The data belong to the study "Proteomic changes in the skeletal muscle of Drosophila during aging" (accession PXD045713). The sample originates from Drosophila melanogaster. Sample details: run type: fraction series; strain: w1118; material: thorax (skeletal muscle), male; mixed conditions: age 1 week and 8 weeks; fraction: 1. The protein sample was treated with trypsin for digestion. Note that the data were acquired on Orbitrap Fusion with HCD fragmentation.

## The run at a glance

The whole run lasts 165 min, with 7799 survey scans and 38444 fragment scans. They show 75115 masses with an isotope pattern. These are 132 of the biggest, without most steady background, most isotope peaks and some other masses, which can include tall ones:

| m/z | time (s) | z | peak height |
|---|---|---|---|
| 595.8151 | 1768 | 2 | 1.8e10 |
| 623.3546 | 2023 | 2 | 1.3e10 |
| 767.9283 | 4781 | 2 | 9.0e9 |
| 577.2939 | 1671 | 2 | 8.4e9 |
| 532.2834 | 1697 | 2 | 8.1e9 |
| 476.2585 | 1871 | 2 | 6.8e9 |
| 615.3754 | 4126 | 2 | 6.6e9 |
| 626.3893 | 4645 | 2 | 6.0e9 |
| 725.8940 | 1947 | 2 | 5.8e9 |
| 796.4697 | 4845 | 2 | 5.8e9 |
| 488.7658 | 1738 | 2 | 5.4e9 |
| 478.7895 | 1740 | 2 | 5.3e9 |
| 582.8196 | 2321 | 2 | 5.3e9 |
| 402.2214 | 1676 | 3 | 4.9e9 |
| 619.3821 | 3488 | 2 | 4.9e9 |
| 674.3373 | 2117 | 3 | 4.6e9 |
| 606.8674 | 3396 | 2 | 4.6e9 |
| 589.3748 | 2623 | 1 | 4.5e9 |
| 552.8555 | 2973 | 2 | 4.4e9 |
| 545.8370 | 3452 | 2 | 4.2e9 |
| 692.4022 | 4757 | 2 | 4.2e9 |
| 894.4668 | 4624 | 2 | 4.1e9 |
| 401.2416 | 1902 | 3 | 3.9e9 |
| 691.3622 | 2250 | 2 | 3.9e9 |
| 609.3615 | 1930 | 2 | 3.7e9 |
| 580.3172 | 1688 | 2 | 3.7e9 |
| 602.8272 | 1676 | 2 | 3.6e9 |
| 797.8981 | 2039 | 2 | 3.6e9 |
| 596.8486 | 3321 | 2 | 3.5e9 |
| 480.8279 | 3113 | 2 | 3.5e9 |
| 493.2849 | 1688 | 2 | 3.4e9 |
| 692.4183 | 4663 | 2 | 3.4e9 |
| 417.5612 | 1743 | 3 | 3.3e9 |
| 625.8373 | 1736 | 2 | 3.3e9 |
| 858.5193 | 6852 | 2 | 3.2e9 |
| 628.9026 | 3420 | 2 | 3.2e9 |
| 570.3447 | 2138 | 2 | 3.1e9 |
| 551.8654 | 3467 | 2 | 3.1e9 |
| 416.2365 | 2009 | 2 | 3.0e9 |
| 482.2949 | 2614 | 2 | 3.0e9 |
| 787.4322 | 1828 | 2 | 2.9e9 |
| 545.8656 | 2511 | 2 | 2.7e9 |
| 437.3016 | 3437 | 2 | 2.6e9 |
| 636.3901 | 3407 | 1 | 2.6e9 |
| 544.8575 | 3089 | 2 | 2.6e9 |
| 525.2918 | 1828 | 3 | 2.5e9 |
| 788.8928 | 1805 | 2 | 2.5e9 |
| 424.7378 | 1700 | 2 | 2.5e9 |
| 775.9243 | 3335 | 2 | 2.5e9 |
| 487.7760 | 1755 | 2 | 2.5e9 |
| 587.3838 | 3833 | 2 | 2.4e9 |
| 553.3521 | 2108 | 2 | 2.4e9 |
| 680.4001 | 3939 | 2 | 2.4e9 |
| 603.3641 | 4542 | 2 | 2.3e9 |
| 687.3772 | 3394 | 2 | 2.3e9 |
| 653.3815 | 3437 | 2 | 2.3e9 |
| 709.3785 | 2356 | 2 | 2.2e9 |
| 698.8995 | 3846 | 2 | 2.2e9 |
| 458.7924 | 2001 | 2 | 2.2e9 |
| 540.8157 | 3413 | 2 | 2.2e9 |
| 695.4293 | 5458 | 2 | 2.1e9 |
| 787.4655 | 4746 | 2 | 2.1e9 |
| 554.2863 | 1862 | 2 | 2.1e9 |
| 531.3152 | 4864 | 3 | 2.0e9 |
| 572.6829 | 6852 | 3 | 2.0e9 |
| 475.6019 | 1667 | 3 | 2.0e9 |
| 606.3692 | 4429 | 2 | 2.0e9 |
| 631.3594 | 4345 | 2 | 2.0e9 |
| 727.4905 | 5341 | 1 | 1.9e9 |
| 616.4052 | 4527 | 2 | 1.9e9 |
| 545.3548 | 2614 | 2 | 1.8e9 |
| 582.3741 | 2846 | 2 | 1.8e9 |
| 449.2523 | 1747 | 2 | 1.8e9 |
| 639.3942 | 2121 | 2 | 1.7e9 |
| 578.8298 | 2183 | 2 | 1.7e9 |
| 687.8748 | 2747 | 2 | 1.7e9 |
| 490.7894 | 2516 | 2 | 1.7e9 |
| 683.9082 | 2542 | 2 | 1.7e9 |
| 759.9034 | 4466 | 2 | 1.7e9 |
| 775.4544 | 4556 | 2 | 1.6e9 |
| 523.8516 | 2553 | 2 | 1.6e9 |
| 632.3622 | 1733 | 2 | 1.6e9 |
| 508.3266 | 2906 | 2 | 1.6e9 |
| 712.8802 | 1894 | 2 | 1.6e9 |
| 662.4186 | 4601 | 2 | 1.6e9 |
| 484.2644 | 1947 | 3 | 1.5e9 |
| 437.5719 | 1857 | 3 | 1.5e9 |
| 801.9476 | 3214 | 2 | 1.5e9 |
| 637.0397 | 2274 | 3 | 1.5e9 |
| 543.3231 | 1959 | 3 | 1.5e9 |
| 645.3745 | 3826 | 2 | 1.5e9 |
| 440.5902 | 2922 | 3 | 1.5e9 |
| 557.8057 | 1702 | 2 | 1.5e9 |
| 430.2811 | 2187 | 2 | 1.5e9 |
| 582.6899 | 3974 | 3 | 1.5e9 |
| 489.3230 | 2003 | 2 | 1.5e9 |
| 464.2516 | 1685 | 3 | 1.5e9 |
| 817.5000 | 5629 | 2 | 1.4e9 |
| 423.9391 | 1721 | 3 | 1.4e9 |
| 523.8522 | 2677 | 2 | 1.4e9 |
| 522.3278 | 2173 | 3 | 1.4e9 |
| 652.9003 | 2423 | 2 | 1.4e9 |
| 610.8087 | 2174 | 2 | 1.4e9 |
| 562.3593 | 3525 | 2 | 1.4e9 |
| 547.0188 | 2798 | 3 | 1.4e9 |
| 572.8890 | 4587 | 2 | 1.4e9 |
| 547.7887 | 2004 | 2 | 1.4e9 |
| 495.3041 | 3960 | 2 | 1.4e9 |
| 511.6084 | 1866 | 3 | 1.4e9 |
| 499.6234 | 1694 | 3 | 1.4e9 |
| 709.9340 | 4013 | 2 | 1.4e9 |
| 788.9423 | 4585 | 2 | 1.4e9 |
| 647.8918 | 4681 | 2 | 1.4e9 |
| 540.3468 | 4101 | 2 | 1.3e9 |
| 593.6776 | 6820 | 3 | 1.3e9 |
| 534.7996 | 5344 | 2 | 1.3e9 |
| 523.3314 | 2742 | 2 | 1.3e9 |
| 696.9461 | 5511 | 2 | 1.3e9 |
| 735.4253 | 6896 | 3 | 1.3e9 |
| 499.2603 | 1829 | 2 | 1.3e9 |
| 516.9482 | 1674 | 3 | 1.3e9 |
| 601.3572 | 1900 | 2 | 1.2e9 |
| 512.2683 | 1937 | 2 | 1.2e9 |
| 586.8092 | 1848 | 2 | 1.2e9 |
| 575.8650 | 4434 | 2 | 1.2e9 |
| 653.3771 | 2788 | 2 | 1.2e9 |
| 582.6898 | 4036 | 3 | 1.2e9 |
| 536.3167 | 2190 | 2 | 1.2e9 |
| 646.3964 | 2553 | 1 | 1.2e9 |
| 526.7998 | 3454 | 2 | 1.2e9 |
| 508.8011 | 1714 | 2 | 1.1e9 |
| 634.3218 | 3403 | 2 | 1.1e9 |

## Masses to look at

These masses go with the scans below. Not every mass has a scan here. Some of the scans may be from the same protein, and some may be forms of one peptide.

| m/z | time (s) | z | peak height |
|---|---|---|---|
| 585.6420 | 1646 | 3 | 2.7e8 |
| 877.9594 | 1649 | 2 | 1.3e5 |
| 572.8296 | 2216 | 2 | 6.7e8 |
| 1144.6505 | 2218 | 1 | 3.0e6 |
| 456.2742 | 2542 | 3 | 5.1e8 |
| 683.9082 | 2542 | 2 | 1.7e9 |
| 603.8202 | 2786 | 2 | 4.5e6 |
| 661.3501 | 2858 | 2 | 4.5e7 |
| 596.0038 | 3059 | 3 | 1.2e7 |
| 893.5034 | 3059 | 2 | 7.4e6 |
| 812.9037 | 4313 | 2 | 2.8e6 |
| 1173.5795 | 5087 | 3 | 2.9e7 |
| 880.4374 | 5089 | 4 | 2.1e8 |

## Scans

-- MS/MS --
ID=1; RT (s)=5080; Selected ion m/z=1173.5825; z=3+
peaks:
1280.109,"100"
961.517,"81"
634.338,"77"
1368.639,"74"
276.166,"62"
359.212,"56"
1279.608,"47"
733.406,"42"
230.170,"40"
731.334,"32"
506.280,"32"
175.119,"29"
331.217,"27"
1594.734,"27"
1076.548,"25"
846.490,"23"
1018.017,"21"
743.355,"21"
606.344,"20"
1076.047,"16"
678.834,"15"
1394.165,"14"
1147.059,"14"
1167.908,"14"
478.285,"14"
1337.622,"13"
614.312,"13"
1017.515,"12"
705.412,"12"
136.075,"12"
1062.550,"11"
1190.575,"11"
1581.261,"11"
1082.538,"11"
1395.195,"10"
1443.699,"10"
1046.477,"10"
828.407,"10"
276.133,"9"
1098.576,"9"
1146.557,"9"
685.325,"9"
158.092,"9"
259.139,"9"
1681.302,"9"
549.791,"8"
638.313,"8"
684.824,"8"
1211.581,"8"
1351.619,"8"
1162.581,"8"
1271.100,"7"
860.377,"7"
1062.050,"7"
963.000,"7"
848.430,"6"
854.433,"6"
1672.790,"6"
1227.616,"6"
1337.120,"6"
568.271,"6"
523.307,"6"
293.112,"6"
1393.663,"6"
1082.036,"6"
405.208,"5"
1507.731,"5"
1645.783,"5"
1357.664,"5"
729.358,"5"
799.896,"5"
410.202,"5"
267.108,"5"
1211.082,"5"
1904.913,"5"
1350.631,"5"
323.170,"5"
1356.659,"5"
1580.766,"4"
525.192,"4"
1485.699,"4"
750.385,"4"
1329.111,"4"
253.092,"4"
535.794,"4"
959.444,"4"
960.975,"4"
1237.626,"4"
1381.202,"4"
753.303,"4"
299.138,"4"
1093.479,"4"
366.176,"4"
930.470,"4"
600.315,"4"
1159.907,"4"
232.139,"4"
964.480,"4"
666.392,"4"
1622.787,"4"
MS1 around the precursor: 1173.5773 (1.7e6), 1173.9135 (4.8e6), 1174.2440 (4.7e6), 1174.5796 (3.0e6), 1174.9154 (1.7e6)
Candidates:
- (tmt)-EFQVLDHEEELGIRPEPPQSVEYYETR (99%)
What each peak is: 175.12 y1; 276.17 y2; 405.21 y3; 568.27 y4; 731.33 y5; 860.38 y6; 959.44 y7; 1046.48 y8; 1368.64 y11; 684.82 y11(2+); 1594.73 y13; 960.98 y16(2+); 1017.52 y17(2+); 1082.04 y18(2+); 1146.56 y19(2+); 1211.08 y20(2+); 1279.61 y21(2+); 1337.12 y22(2+); 1393.66 y23(2+); 1580.77 y26(2+); 359.21 b1; 506.28 b2; 634.34 b3; 733.41 b4; 846.49 b5; 961.52 b6; 1098.58 b7; 549.79 b7(2+); 1227.62 b8; 614.31 b8(2+); 1356.66 b9; 678.83 b9(2+); 1485.70 b10; 743.36 b10(2+); 799.90 b11(2+); 828.41 b12(2+); 963.00 b14(2+); 1076.05 b16(2+); 158.09 y1-17; 259.14 y2-17; 1350.63 y11-18; 1351.62 y11-17; 1271.10 y21-17(2+); 331.22 a1; 478.29 a2; 606.34 a3; 705.41 a4; 1167.91 prec-17(3+); 253.09 int. DH; 267.11 int. HE; 276.13 int. FQ; 293.11 int. EY; 323.17 int. PPQ; 366.18 int. LDH; 410.20 int. PPQS; 525.19 int. HEEE; 638.31 int. PPQSVE; 136.08 immonium Y; 230.17 tag ion; 685.33 y11(2+) 13C; 1018.02 y17(2+) 13C; 1076.55 b16(2+) 13C; 1082.54 y18(2+) 13C; 1147.06 y19(2+) 13C; 1211.58 y20(2+) 13C; 1280.11 y21(2+) 13C; 1337.62 y22(2+) 13C; 1357.66 b9 13C; 1394.17 y23(2+) 13C; 1581.26 y26(2+) 13C

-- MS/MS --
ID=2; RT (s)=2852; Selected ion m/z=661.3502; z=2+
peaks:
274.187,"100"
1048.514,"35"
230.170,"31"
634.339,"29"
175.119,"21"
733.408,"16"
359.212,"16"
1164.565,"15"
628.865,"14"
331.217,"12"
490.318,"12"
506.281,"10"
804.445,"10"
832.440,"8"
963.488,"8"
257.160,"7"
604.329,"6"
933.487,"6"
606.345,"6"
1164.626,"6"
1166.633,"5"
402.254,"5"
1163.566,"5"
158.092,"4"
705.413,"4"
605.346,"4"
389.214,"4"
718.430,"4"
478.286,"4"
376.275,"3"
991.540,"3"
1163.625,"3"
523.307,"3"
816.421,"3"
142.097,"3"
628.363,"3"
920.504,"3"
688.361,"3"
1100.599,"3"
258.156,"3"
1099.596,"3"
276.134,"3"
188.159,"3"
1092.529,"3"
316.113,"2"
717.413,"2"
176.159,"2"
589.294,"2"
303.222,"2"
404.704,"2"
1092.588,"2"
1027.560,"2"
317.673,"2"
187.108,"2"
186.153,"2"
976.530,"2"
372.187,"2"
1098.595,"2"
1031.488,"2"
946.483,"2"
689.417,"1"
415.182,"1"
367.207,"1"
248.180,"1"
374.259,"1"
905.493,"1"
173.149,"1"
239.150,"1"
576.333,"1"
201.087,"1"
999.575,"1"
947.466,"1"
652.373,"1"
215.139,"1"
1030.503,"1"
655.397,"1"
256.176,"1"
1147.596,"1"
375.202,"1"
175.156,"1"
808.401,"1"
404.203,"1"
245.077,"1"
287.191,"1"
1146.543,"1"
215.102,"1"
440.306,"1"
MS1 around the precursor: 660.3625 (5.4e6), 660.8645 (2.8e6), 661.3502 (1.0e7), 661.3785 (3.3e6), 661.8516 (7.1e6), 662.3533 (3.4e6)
Candidates:
- (tmt)-EFQVAEDVR (99%)
What each peak is: 175.12 y1; 274.19 y2; 389.21 y3; 589.29 y5; 688.36 y6; 816.42 y7; 963.49 y8; 359.21 b1; 506.28 b2; 634.34 b3; 733.41 b4; 804.45 b5; 933.49 b6; 1048.51 b7; 158.09 y1-17; 256.18 y2-18; 257.16 y2-17; 372.19 y3-17; 1030.50 b7-18; 1031.49 b7-17; 331.22 a1; 478.29 a2; 606.35 a3; 705.41 a4; 905.49 a6; 187.11 int. DV-28; 201.09 int. AE; 215.10 int. DV; 245.08 int. ED; 276.13 int. FQ; 316.11 int. AED; 375.20 int. FQV; 415.18 int. VAED; 230.17 tag ion

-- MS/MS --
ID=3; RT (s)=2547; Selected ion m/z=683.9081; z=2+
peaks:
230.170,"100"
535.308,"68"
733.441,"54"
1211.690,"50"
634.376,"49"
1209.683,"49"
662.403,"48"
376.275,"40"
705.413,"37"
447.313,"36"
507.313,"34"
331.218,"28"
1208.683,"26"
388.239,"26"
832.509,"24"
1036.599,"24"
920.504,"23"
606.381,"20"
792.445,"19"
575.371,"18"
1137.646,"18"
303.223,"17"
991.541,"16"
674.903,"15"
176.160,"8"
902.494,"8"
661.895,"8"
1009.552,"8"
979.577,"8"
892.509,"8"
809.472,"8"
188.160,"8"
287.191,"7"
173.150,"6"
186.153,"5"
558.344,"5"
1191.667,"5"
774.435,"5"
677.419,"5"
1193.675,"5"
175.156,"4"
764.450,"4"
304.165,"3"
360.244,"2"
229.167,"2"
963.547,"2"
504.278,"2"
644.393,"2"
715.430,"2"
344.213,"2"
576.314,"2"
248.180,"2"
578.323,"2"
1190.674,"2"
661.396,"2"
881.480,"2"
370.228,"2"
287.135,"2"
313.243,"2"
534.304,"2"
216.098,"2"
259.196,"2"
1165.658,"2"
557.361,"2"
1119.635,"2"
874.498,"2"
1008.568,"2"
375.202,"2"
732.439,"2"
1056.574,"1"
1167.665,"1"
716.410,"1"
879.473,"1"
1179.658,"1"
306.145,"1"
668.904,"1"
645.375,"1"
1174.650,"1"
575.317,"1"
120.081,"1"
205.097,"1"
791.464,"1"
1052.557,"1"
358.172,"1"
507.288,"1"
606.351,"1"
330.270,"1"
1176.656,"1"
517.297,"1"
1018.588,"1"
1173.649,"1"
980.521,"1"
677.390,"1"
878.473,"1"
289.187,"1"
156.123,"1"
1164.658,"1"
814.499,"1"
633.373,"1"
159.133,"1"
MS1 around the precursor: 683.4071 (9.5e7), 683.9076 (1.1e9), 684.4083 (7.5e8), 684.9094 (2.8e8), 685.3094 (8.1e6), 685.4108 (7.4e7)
Candidates:
- (tmt)-TGFVASQAK(tmt) (99%)
What each peak is: 376.28 y1; 447.31 y2; 575.37 y3; 662.40 y4; 733.44 y5; 832.51 y6; 979.58 y7; 1036.60 y8; 331.22 b1; 388.24 b2; 535.31 b3; 634.38 b4; 705.41 b5; 792.45 b6; 920.50 b7; 991.54 b8; 557.36 y3-18; 558.34 y3-17; 644.39 y4-18; 645.38 y4-17; 715.43 y5-18; 716.41 y5-17; 814.50 y6-18; 1018.59 y8-18; 370.23 b2-18; 517.30 b3-18; 774.44 b6-18; 902.49 b7-18; 303.22 a1; 360.24 a2; 507.31 a3; 606.38 a4; 677.42 a5; 764.45 a6; 892.51 a7; 963.55 a8; 674.90 prec-18(2+); 205.10 int. GF; 216.10 int. SQ; 287.14 int. ASQ; 304.17 int. GFV; 358.17 int. ASQA; 375.20 int. GFVA; 120.08 immonium F; 230.17 tag ion

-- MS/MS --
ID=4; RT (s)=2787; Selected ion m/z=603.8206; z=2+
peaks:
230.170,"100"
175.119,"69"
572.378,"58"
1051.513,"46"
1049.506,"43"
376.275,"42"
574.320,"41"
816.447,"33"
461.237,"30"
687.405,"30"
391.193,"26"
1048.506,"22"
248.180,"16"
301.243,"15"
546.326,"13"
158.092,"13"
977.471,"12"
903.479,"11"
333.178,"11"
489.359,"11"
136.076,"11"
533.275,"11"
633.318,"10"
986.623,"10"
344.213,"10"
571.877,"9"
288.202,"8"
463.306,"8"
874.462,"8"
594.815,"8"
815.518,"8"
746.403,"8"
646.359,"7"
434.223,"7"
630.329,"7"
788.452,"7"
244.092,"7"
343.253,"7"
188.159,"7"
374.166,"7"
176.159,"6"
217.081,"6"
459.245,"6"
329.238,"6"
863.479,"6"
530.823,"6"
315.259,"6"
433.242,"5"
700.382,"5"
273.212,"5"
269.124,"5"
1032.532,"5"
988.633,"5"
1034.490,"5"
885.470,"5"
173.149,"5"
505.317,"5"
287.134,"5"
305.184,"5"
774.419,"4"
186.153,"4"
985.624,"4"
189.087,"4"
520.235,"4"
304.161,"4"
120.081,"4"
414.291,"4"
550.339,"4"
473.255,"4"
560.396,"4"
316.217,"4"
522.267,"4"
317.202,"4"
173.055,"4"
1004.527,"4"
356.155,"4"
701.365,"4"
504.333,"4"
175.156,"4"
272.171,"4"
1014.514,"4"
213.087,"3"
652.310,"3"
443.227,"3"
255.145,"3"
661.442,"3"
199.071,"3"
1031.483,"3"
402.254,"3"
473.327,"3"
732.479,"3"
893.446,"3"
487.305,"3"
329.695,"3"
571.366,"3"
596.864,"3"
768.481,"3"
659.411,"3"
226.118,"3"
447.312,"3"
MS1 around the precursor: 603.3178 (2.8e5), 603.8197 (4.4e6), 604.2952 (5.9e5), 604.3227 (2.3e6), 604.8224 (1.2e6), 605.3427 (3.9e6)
Candidates:
- [+229.1629]-CQILESER (90%)
What each peak is: 175.12 y1; 304.16 y2; 391.19 y3; 520.24 y4; 633.32 y5; 746.40 y6; 874.46 y7; 333.18 b1; 461.24 b2; 574.32 b3; 687.41 b4; 816.45 b5; 903.48 b6; 158.09 y1-17; 287.13 y2-17; 374.17 y3-17; 443.23 b2-18; 885.47 b6-18; 1014.51 b7-18; 305.18 a1; 433.24 a2; 546.33 a3; 659.41 a4; 788.45 a5; 594.82 prec-18(2+); 230.17 tag ion

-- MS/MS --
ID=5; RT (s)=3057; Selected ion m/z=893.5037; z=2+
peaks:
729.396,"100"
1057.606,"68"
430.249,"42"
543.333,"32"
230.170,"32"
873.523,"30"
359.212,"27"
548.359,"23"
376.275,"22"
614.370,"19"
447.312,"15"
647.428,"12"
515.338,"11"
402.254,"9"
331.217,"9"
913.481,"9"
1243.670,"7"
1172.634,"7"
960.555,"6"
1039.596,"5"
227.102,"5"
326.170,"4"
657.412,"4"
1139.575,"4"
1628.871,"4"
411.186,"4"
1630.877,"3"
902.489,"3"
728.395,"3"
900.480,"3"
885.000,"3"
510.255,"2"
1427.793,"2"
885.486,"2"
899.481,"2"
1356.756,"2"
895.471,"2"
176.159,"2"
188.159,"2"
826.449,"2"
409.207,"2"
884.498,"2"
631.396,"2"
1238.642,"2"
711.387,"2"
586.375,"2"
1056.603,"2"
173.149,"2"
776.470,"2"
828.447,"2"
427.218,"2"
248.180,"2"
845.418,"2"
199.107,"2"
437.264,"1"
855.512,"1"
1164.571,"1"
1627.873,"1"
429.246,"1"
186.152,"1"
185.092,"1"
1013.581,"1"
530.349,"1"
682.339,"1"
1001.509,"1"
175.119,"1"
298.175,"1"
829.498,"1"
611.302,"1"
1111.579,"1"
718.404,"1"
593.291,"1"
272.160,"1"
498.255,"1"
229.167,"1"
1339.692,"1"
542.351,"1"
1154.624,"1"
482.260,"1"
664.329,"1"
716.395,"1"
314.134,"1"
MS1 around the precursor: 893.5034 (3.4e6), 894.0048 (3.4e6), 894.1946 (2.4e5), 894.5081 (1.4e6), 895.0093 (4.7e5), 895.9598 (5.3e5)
Candidates:
- (tmt)-EAIADPSPEVTAK(tmt) (99%)
What each peak is: 376.28 y1; 447.31 y2; 548.36 y3; 647.43 y4; 776.47 y5; 873.52 y6; 437.26 y6(2+); 960.56 y7; 1057.61 y8; 1172.63 y9; 1243.67 y10; 1356.76 y11; 1427.79 y12; 359.21 b1; 430.25 b2; 543.33 b3; 614.37 b4; 729.40 b5; 826.45 b6; 913.48 b7; 1139.58 b9; 1238.64 b10; 1339.69 b11; 530.35 y3-18; 855.51 y6-18; 1039.60 y8-18; 1154.62 y9-18; 711.39 b5-18; 895.47 b7-18; 331.22 a1; 402.25 a2; 515.34 a3; 586.38 a4; 885.49 a7; 1111.58 a9; 884.50 prec-18(2+); 185.09 int. PS; 199.11 int. PE-28; 227.10 int. PE; 272.16 int. VTA; 314.13 int. SPE; 326.17 int. PEV; 411.19 int. PSPE; 427.22 int. PEVT; 498.26 int. PEVTA; 510.26 int. PSPEV; 611.30 int. PSPEVT; 230.17 tag ion; 885.00 prec-18(2+) 13C

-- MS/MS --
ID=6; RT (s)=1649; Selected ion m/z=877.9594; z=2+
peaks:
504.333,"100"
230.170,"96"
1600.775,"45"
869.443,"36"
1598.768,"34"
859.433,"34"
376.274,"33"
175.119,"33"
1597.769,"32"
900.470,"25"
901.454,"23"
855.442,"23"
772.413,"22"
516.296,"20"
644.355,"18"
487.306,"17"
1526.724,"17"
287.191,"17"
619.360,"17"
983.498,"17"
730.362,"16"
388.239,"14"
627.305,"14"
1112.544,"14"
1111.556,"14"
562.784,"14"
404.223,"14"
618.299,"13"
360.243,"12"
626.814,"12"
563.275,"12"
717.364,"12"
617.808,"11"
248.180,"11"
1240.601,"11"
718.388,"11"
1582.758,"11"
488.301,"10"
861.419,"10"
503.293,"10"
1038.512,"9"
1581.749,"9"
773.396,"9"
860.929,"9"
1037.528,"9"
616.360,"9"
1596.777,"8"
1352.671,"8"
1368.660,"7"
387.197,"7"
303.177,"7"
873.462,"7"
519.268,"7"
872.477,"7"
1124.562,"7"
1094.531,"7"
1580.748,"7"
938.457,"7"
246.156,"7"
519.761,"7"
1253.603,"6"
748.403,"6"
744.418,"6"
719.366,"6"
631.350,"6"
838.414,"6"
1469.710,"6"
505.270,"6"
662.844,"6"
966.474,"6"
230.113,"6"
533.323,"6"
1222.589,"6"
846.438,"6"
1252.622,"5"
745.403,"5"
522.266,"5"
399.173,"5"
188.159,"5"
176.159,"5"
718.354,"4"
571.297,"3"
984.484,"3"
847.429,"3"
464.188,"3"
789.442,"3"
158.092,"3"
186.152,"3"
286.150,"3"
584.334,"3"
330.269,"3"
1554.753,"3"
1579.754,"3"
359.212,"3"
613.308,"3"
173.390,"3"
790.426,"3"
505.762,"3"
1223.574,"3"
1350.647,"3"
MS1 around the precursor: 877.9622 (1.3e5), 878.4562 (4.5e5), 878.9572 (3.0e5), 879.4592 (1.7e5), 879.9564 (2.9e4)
Candidates:
- (tmt)-GTQQQQHSQVTQR (99%)
What each peak is: 175.12 y1; 303.18 y2; 404.22 y3; 503.29 y4; 631.35 y5; 718.39 y6; 855.44 y7; 983.50 y8; 1111.56 y9; 287.19 b1; 388.24 b2; 516.30 b3; 644.36 b4; 772.41 b5; 900.47 b6; 1037.53 b7; 519.27 b7(2+); 1124.56 b8; 562.78 b8(2+); 1252.62 b9; 626.81 b9(2+); 158.09 y1-17; 286.15 y2-17; 387.20 y3-17; 838.41 y7-17; 966.47 y8-17; 1094.53 y9-17; 1222.59 y10-17; 1350.65 y11-17; 617.81 b9-18(2+); 618.30 b9-17(2+); 718.35 b11-17(2+); 360.24 a2; 488.30 a3; 616.36 a4; 744.42 a5; 872.48 a6; 869.44 prec-17(2+); 230.17 tag ion

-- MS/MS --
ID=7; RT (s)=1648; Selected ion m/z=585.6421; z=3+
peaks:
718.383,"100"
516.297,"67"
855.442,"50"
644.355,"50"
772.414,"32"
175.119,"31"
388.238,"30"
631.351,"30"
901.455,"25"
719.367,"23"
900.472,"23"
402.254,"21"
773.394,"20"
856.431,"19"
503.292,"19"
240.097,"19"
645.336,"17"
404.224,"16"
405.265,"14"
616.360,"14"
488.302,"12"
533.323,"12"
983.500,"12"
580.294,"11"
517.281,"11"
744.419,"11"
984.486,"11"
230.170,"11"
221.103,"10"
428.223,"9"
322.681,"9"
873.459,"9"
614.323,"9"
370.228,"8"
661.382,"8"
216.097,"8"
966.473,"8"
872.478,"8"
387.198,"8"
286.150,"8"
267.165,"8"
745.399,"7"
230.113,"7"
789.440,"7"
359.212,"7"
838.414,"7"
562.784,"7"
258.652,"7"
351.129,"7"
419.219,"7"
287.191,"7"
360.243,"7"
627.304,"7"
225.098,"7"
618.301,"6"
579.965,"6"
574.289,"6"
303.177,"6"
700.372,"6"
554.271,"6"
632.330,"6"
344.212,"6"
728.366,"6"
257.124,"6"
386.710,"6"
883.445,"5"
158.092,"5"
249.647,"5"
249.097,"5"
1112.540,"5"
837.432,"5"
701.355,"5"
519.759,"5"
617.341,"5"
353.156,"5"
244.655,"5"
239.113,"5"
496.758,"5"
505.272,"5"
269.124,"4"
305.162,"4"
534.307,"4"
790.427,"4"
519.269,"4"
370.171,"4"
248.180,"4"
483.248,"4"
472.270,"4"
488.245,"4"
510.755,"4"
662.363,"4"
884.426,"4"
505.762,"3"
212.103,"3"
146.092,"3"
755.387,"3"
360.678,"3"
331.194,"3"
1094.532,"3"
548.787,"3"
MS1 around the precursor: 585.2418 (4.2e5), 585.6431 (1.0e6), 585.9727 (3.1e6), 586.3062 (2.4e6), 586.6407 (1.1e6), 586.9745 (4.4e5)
Same neutral mass as scan 6, in a different charge state and at about the same time. Recurring here: that scan's y1, y2, y3, y4, y5, y6, y7 and y8.
Candidates:
- (tmt)-GTQQQQHSQVTQR (99%)
What each peak is: 175.12 y1; 303.18 y2; 404.22 y3; 503.29 y4; 631.35 y5; 718.38 y6; 855.44 y7; 428.22 y7(2+); 983.50 y8; 287.19 b1; 388.24 b2; 516.30 b3; 644.36 b4; 772.41 b5; 900.47 b6; 519.27 b7(2+); 562.78 b8(2+); 158.09 y1-17; 286.15 y2-17; 387.20 y3-17; 614.32 y5-17; 700.37 y6-18; 701.36 y6-17; 837.43 y7-18; 838.41 y7-17; 419.22 y7-18(2+); 966.47 y8-17; 483.25 y8-18(2+); 1094.53 y9-17; 370.23 b2-18; 755.39 b5-17; 883.45 b6-17; 510.76 b7-17(2+); 554.27 b8-17(2+); 618.30 b9-17(2+); 360.24 a2; 488.30 a3; 616.36 a4; 744.42 a5; 872.48 a6; 579.97 prec-17(3+); 212.10 int. TQ-18; 216.10 int. SQ; 225.10 int. HS; 230.11 int. TQ; 257.12 int. QQ; 353.16 int. QHS; 230.17 tag ion; 580.29 prec-17(3+) 13C

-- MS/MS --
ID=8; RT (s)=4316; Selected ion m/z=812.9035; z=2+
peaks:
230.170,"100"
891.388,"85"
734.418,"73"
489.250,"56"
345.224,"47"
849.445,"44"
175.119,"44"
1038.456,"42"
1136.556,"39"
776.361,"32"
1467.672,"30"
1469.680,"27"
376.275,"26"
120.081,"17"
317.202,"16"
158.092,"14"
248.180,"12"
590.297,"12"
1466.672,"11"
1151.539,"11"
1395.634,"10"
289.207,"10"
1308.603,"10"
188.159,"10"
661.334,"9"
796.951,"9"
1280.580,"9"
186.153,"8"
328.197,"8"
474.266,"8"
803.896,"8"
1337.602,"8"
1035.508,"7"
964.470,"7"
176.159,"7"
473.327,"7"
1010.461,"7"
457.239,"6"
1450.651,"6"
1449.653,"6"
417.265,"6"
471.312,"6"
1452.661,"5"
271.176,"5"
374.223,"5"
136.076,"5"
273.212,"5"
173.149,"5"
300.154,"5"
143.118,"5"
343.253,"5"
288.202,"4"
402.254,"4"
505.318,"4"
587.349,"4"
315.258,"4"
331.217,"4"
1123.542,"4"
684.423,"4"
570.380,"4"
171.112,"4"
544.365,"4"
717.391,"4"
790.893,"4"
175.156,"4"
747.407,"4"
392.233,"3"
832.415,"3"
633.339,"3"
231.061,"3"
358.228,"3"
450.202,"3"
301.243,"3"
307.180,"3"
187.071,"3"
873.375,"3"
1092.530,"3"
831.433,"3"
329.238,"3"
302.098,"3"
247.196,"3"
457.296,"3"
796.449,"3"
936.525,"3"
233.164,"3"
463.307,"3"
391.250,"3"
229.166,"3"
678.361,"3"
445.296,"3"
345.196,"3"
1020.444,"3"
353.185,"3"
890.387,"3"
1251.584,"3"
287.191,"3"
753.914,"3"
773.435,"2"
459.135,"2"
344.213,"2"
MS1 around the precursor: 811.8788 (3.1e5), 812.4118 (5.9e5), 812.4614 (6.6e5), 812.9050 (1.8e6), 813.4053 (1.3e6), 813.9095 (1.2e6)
Candidates:
- (tmt)-SGDTADDFIEGLR (99%)
What each peak is: 175.12 y1; 288.20 y2; 345.22 y3; 474.27 y4; 587.35 y5; 734.42 y6; 849.45 y7; 964.47 y8; 1035.51 y9; 1136.56 y10; 1251.58 y11; 1308.60 y12; 317.20 b1; 374.22 b2; 489.25 b3; 590.30 b4; 661.33 b5; 776.36 b6; 891.39 b7; 1038.46 b8; 1151.54 b9; 1280.58 b10; 1337.60 b11; 158.09 y1-17; 271.18 y2-17; 328.20 y3-17; 457.24 y4-17; 717.39 y6-17; 831.43 y7-18; 832.42 y7-17; 873.38 b7-18; 1020.44 b8-18; 289.21 a1; 633.34 a5; 1010.46 a8; 1123.54 a9; 803.90 prec-18(2+); 143.12 int. GL-28; 171.11 int. GL; 187.07 int. AD; 231.06 int. DD; 300.15 int. IEG; 302.10 int. ADD; 120.08 immonium F; 230.17 tag ion

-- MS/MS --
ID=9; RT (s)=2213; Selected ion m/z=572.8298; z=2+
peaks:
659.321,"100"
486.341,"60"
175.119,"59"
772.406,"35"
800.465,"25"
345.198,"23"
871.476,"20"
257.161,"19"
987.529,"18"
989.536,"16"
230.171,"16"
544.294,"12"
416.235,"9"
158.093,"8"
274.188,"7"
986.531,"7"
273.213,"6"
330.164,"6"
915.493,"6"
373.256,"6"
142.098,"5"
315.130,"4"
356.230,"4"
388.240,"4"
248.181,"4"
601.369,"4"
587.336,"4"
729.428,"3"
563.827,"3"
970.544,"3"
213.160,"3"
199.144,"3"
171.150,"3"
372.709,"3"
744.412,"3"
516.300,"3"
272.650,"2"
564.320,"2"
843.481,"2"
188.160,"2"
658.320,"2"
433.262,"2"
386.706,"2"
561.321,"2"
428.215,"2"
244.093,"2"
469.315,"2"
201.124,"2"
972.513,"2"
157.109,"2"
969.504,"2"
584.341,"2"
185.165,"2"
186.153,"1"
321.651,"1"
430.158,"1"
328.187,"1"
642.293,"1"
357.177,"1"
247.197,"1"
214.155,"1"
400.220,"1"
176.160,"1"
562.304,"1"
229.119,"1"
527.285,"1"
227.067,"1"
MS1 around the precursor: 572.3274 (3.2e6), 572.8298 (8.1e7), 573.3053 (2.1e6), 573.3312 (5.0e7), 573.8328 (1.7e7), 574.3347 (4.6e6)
Candidates:
- (tmt)-DAQDIVVR (99%)
What each peak is: 175.12 y1; 274.19 y2; 373.26 y3; 486.34 y4; 601.37 y5; 729.43 y6; 800.47 y7; 345.20 b1; 416.24 b2; 544.29 b3; 659.32 b4; 772.41 b5; 871.48 b6; 970.54 b7; 157.11 y1-18; 158.09 y1-17; 257.16 y2-17; 356.23 y3-17; 469.32 y4-17; 584.34 y5-17; 642.29 b4-17; 388.24 a2; 516.30 a3; 744.41 a5; 843.48 a6; 563.83 prec-18(2+); 564.32 prec-17(2+); 171.15 int. VV-28; 185.17 int. IV-28; 199.14 int. VV; 201.12 int. DI-28; 213.16 int. IV; 229.12 int. DI; 244.09 int. QD; 315.13 int. AQD; 328.19 int. DIV; 357.18 int. QDI; 428.22 int. AQDI; 230.17 tag ion

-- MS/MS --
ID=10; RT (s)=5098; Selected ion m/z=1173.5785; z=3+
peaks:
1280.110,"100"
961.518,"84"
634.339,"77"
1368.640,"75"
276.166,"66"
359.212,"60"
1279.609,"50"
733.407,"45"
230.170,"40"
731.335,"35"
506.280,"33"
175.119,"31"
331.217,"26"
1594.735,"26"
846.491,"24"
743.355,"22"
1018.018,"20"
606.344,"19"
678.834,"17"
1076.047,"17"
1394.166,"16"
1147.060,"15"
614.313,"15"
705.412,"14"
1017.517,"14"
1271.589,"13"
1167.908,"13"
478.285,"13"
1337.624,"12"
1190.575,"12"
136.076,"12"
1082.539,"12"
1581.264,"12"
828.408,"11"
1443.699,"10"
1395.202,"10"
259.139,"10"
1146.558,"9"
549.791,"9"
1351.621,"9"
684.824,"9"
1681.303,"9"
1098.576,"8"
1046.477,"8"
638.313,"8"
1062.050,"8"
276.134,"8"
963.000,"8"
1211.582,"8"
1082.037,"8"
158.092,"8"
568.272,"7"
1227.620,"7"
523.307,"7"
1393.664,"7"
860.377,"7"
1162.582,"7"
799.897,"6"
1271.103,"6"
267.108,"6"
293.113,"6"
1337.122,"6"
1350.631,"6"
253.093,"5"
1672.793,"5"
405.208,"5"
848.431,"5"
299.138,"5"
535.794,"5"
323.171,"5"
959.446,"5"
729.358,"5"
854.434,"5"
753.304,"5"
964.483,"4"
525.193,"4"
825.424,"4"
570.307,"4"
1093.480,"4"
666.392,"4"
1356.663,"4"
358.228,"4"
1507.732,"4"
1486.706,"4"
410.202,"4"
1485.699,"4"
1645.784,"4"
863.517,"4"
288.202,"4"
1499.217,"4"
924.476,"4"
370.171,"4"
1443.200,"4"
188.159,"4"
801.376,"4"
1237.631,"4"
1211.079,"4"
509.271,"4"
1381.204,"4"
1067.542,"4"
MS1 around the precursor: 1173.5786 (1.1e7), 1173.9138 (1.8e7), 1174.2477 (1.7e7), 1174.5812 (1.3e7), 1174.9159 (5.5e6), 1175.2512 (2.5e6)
Same precursor as scan 1 and at about the same time. Shared peaks include scan 1's y13, y17(2+), y18(2+), y19(2+), y20(2+), y21(2+), y22(2+) and y23(2+).
Candidates:
- (tmt)-EFQVLDHEEELGIRPEPPQSVEYYETR (99%)
What each peak is: 175.12 y1; 276.17 y2; 405.21 y3; 568.27 y4; 731.34 y5; 860.38 y6; 959.45 y7; 1046.48 y8; 1271.59 y10; 1368.64 y11; 684.82 y11(2+); 1594.74 y13; 1017.52 y17(2+); 1082.04 y18(2+); 1146.56 y19(2+); 1211.08 y20(2+); 1279.61 y21(2+); 1337.12 y22(2+); 1393.66 y23(2+); 1443.20 y24(2+); 359.21 b1; 506.28 b2; 634.34 b3; 733.41 b4; 846.49 b5; 961.52 b6; 1098.58 b7; 549.79 b7(2+); 1227.62 b8; 614.31 b8(2+); 1356.66 b9; 678.83 b9(2+); 1485.70 b10; 743.36 b10(2+); 799.90 b11(2+); 828.41 b12(2+); 963.00 b14(2+); 1076.05 b16(2+); 158.09 y1-17; 259.14 y2-17; 1350.63 y11-18; 1351.62 y11-17; 1271.10 y21-17(2+); 1067.54 b16-17(2+); 331.22 a1; 478.29 a2; 606.34 a3; 705.41 a4; 1167.91 prec-17(3+); 253.09 int. DH; 267.11 int. HE; 276.13 int. FQ; 293.11 int. EY; 323.17 int. PPQ; 410.20 int. PPQS; 509.27 int. PPQSV; 525.19 int. HEEE; 638.31 int. PPQSVE; 136.08 immonium Y; 230.17 tag ion; 1018.02 y17(2+) 13C; 1082.54 y18(2+) 13C; 1147.06 y19(2+) 13C; 1211.58 y20(2+) 13C; 1280.11 y21(2+) 13C; 1337.62 y22(2+) 13C; 1394.17 y23(2+) 13C; 1443.70 y24(2+) 13C; 1486.71 b10 13C

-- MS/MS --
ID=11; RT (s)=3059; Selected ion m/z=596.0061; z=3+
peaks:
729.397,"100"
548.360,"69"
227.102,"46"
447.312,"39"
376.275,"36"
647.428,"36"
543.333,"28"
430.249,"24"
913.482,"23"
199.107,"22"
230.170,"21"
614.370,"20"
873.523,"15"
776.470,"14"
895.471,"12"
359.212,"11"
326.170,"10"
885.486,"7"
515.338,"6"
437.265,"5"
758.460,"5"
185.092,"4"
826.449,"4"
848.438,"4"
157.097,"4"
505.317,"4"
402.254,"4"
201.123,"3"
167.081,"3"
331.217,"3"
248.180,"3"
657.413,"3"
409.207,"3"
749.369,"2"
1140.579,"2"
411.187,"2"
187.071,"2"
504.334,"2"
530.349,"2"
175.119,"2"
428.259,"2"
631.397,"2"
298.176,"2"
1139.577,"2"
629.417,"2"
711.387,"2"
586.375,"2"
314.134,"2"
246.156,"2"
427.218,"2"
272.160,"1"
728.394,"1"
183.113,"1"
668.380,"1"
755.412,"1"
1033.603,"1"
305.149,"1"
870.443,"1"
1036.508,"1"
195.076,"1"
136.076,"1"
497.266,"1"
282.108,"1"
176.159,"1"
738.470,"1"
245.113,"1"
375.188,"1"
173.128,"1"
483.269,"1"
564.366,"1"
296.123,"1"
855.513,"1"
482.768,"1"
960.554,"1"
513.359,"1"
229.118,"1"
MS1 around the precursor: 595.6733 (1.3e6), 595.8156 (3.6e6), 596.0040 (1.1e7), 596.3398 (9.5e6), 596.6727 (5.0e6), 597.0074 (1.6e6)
The same neutral mass as scan 5, at another charge and at about the same time. The peaks in common include scan 5's y1, y2, y3, y4, y5, y6, y6(2+) and y7.
Candidates:
- (tmt)-EAIADPSPEVTAK(tmt) (99%)
What each peak is: 376.28 y1; 447.31 y2; 548.36 y3; 647.43 y4; 776.47 y5; 873.52 y6; 437.27 y6(2+); 960.55 y7; 359.21 b1; 430.25 b2; 543.33 b3; 614.37 b4; 729.40 b5; 826.45 b6; 913.48 b7; 1139.58 b9; 530.35 y3-18; 629.42 y4-18; 758.46 y5-18; 855.51 y6-18; 428.26 y6-18(2+); 711.39 b5-18; 895.47 b7-18; 331.22 a1; 402.25 a2; 515.34 a3; 586.38 a4; 885.49 a7; 157.10 int. PS-28; 167.08 int. PS-18; 173.13 int. VT-28; 183.11 int. VT-18; 185.09 int. PS; 187.07 int. AD; 199.11 int. PE-28; 201.12 int. VT; 227.10 int. PE; 229.12 int. EV; 272.16 int. VTA; 296.12 int. SPE-18; 314.13 int. SPE; 326.17 int. PEV; 411.19 int. PSPE; 427.22 int. PEVT; 230.17 tag ion; 1140.58 b9 13C

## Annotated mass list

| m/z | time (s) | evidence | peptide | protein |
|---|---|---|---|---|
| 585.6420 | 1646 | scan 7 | (tmt)-GTQQQQHSQVTQR | Zasp52 |
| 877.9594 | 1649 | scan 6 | (tmt)-GTQQQQHSQVTQR | Zasp52 |
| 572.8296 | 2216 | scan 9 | (tmt)-DAQDIVVR | Zasp52 |
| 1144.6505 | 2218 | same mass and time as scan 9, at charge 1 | (tmt)-DAQDIVVR | Zasp52 |
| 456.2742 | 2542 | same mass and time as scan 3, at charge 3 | (tmt)-TGFVASQAK(tmt) | Zasp52 |
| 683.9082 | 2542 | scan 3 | (tmt)-TGFVASQAK(tmt) | Zasp52 |
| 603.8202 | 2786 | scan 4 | [+229.1629]-CQILESER | Zasp52 |
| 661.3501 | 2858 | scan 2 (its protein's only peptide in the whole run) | (tmt)-EFQVAEDVR | Oadh (rests on one peptide) |
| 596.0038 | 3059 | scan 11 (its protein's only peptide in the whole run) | (tmt)-EAIADPSPEVTAK(tmt) | cyri (rests on one peptide) |
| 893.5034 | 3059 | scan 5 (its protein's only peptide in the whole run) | (tmt)-EAIADPSPEVTAK(tmt) | cyri (rests on one peptide) |
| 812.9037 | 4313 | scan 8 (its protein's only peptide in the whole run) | (tmt)-SGDTADDFIEGLR | Mlc-c (rests on one peptide) |
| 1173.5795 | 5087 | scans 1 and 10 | (tmt)-EFQVLDHEEELGIRPEPPQSVEYYETR | Zasp52 |
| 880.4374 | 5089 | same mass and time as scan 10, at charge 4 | (tmt)-EFQVLDHEEELGIRPEPPQSVEYYETR | Zasp52 |

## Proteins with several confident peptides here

- Scans 1, 3, 4, 6, 7, 9 and 10: 5 peptides of PDZ and LIM domain protein Zasp (Zasp52, A1ZA47). These scans cover residues 70-77, 823-830, 1067-1093, 1246-1258 and 1738-1746 of its 2194 residues.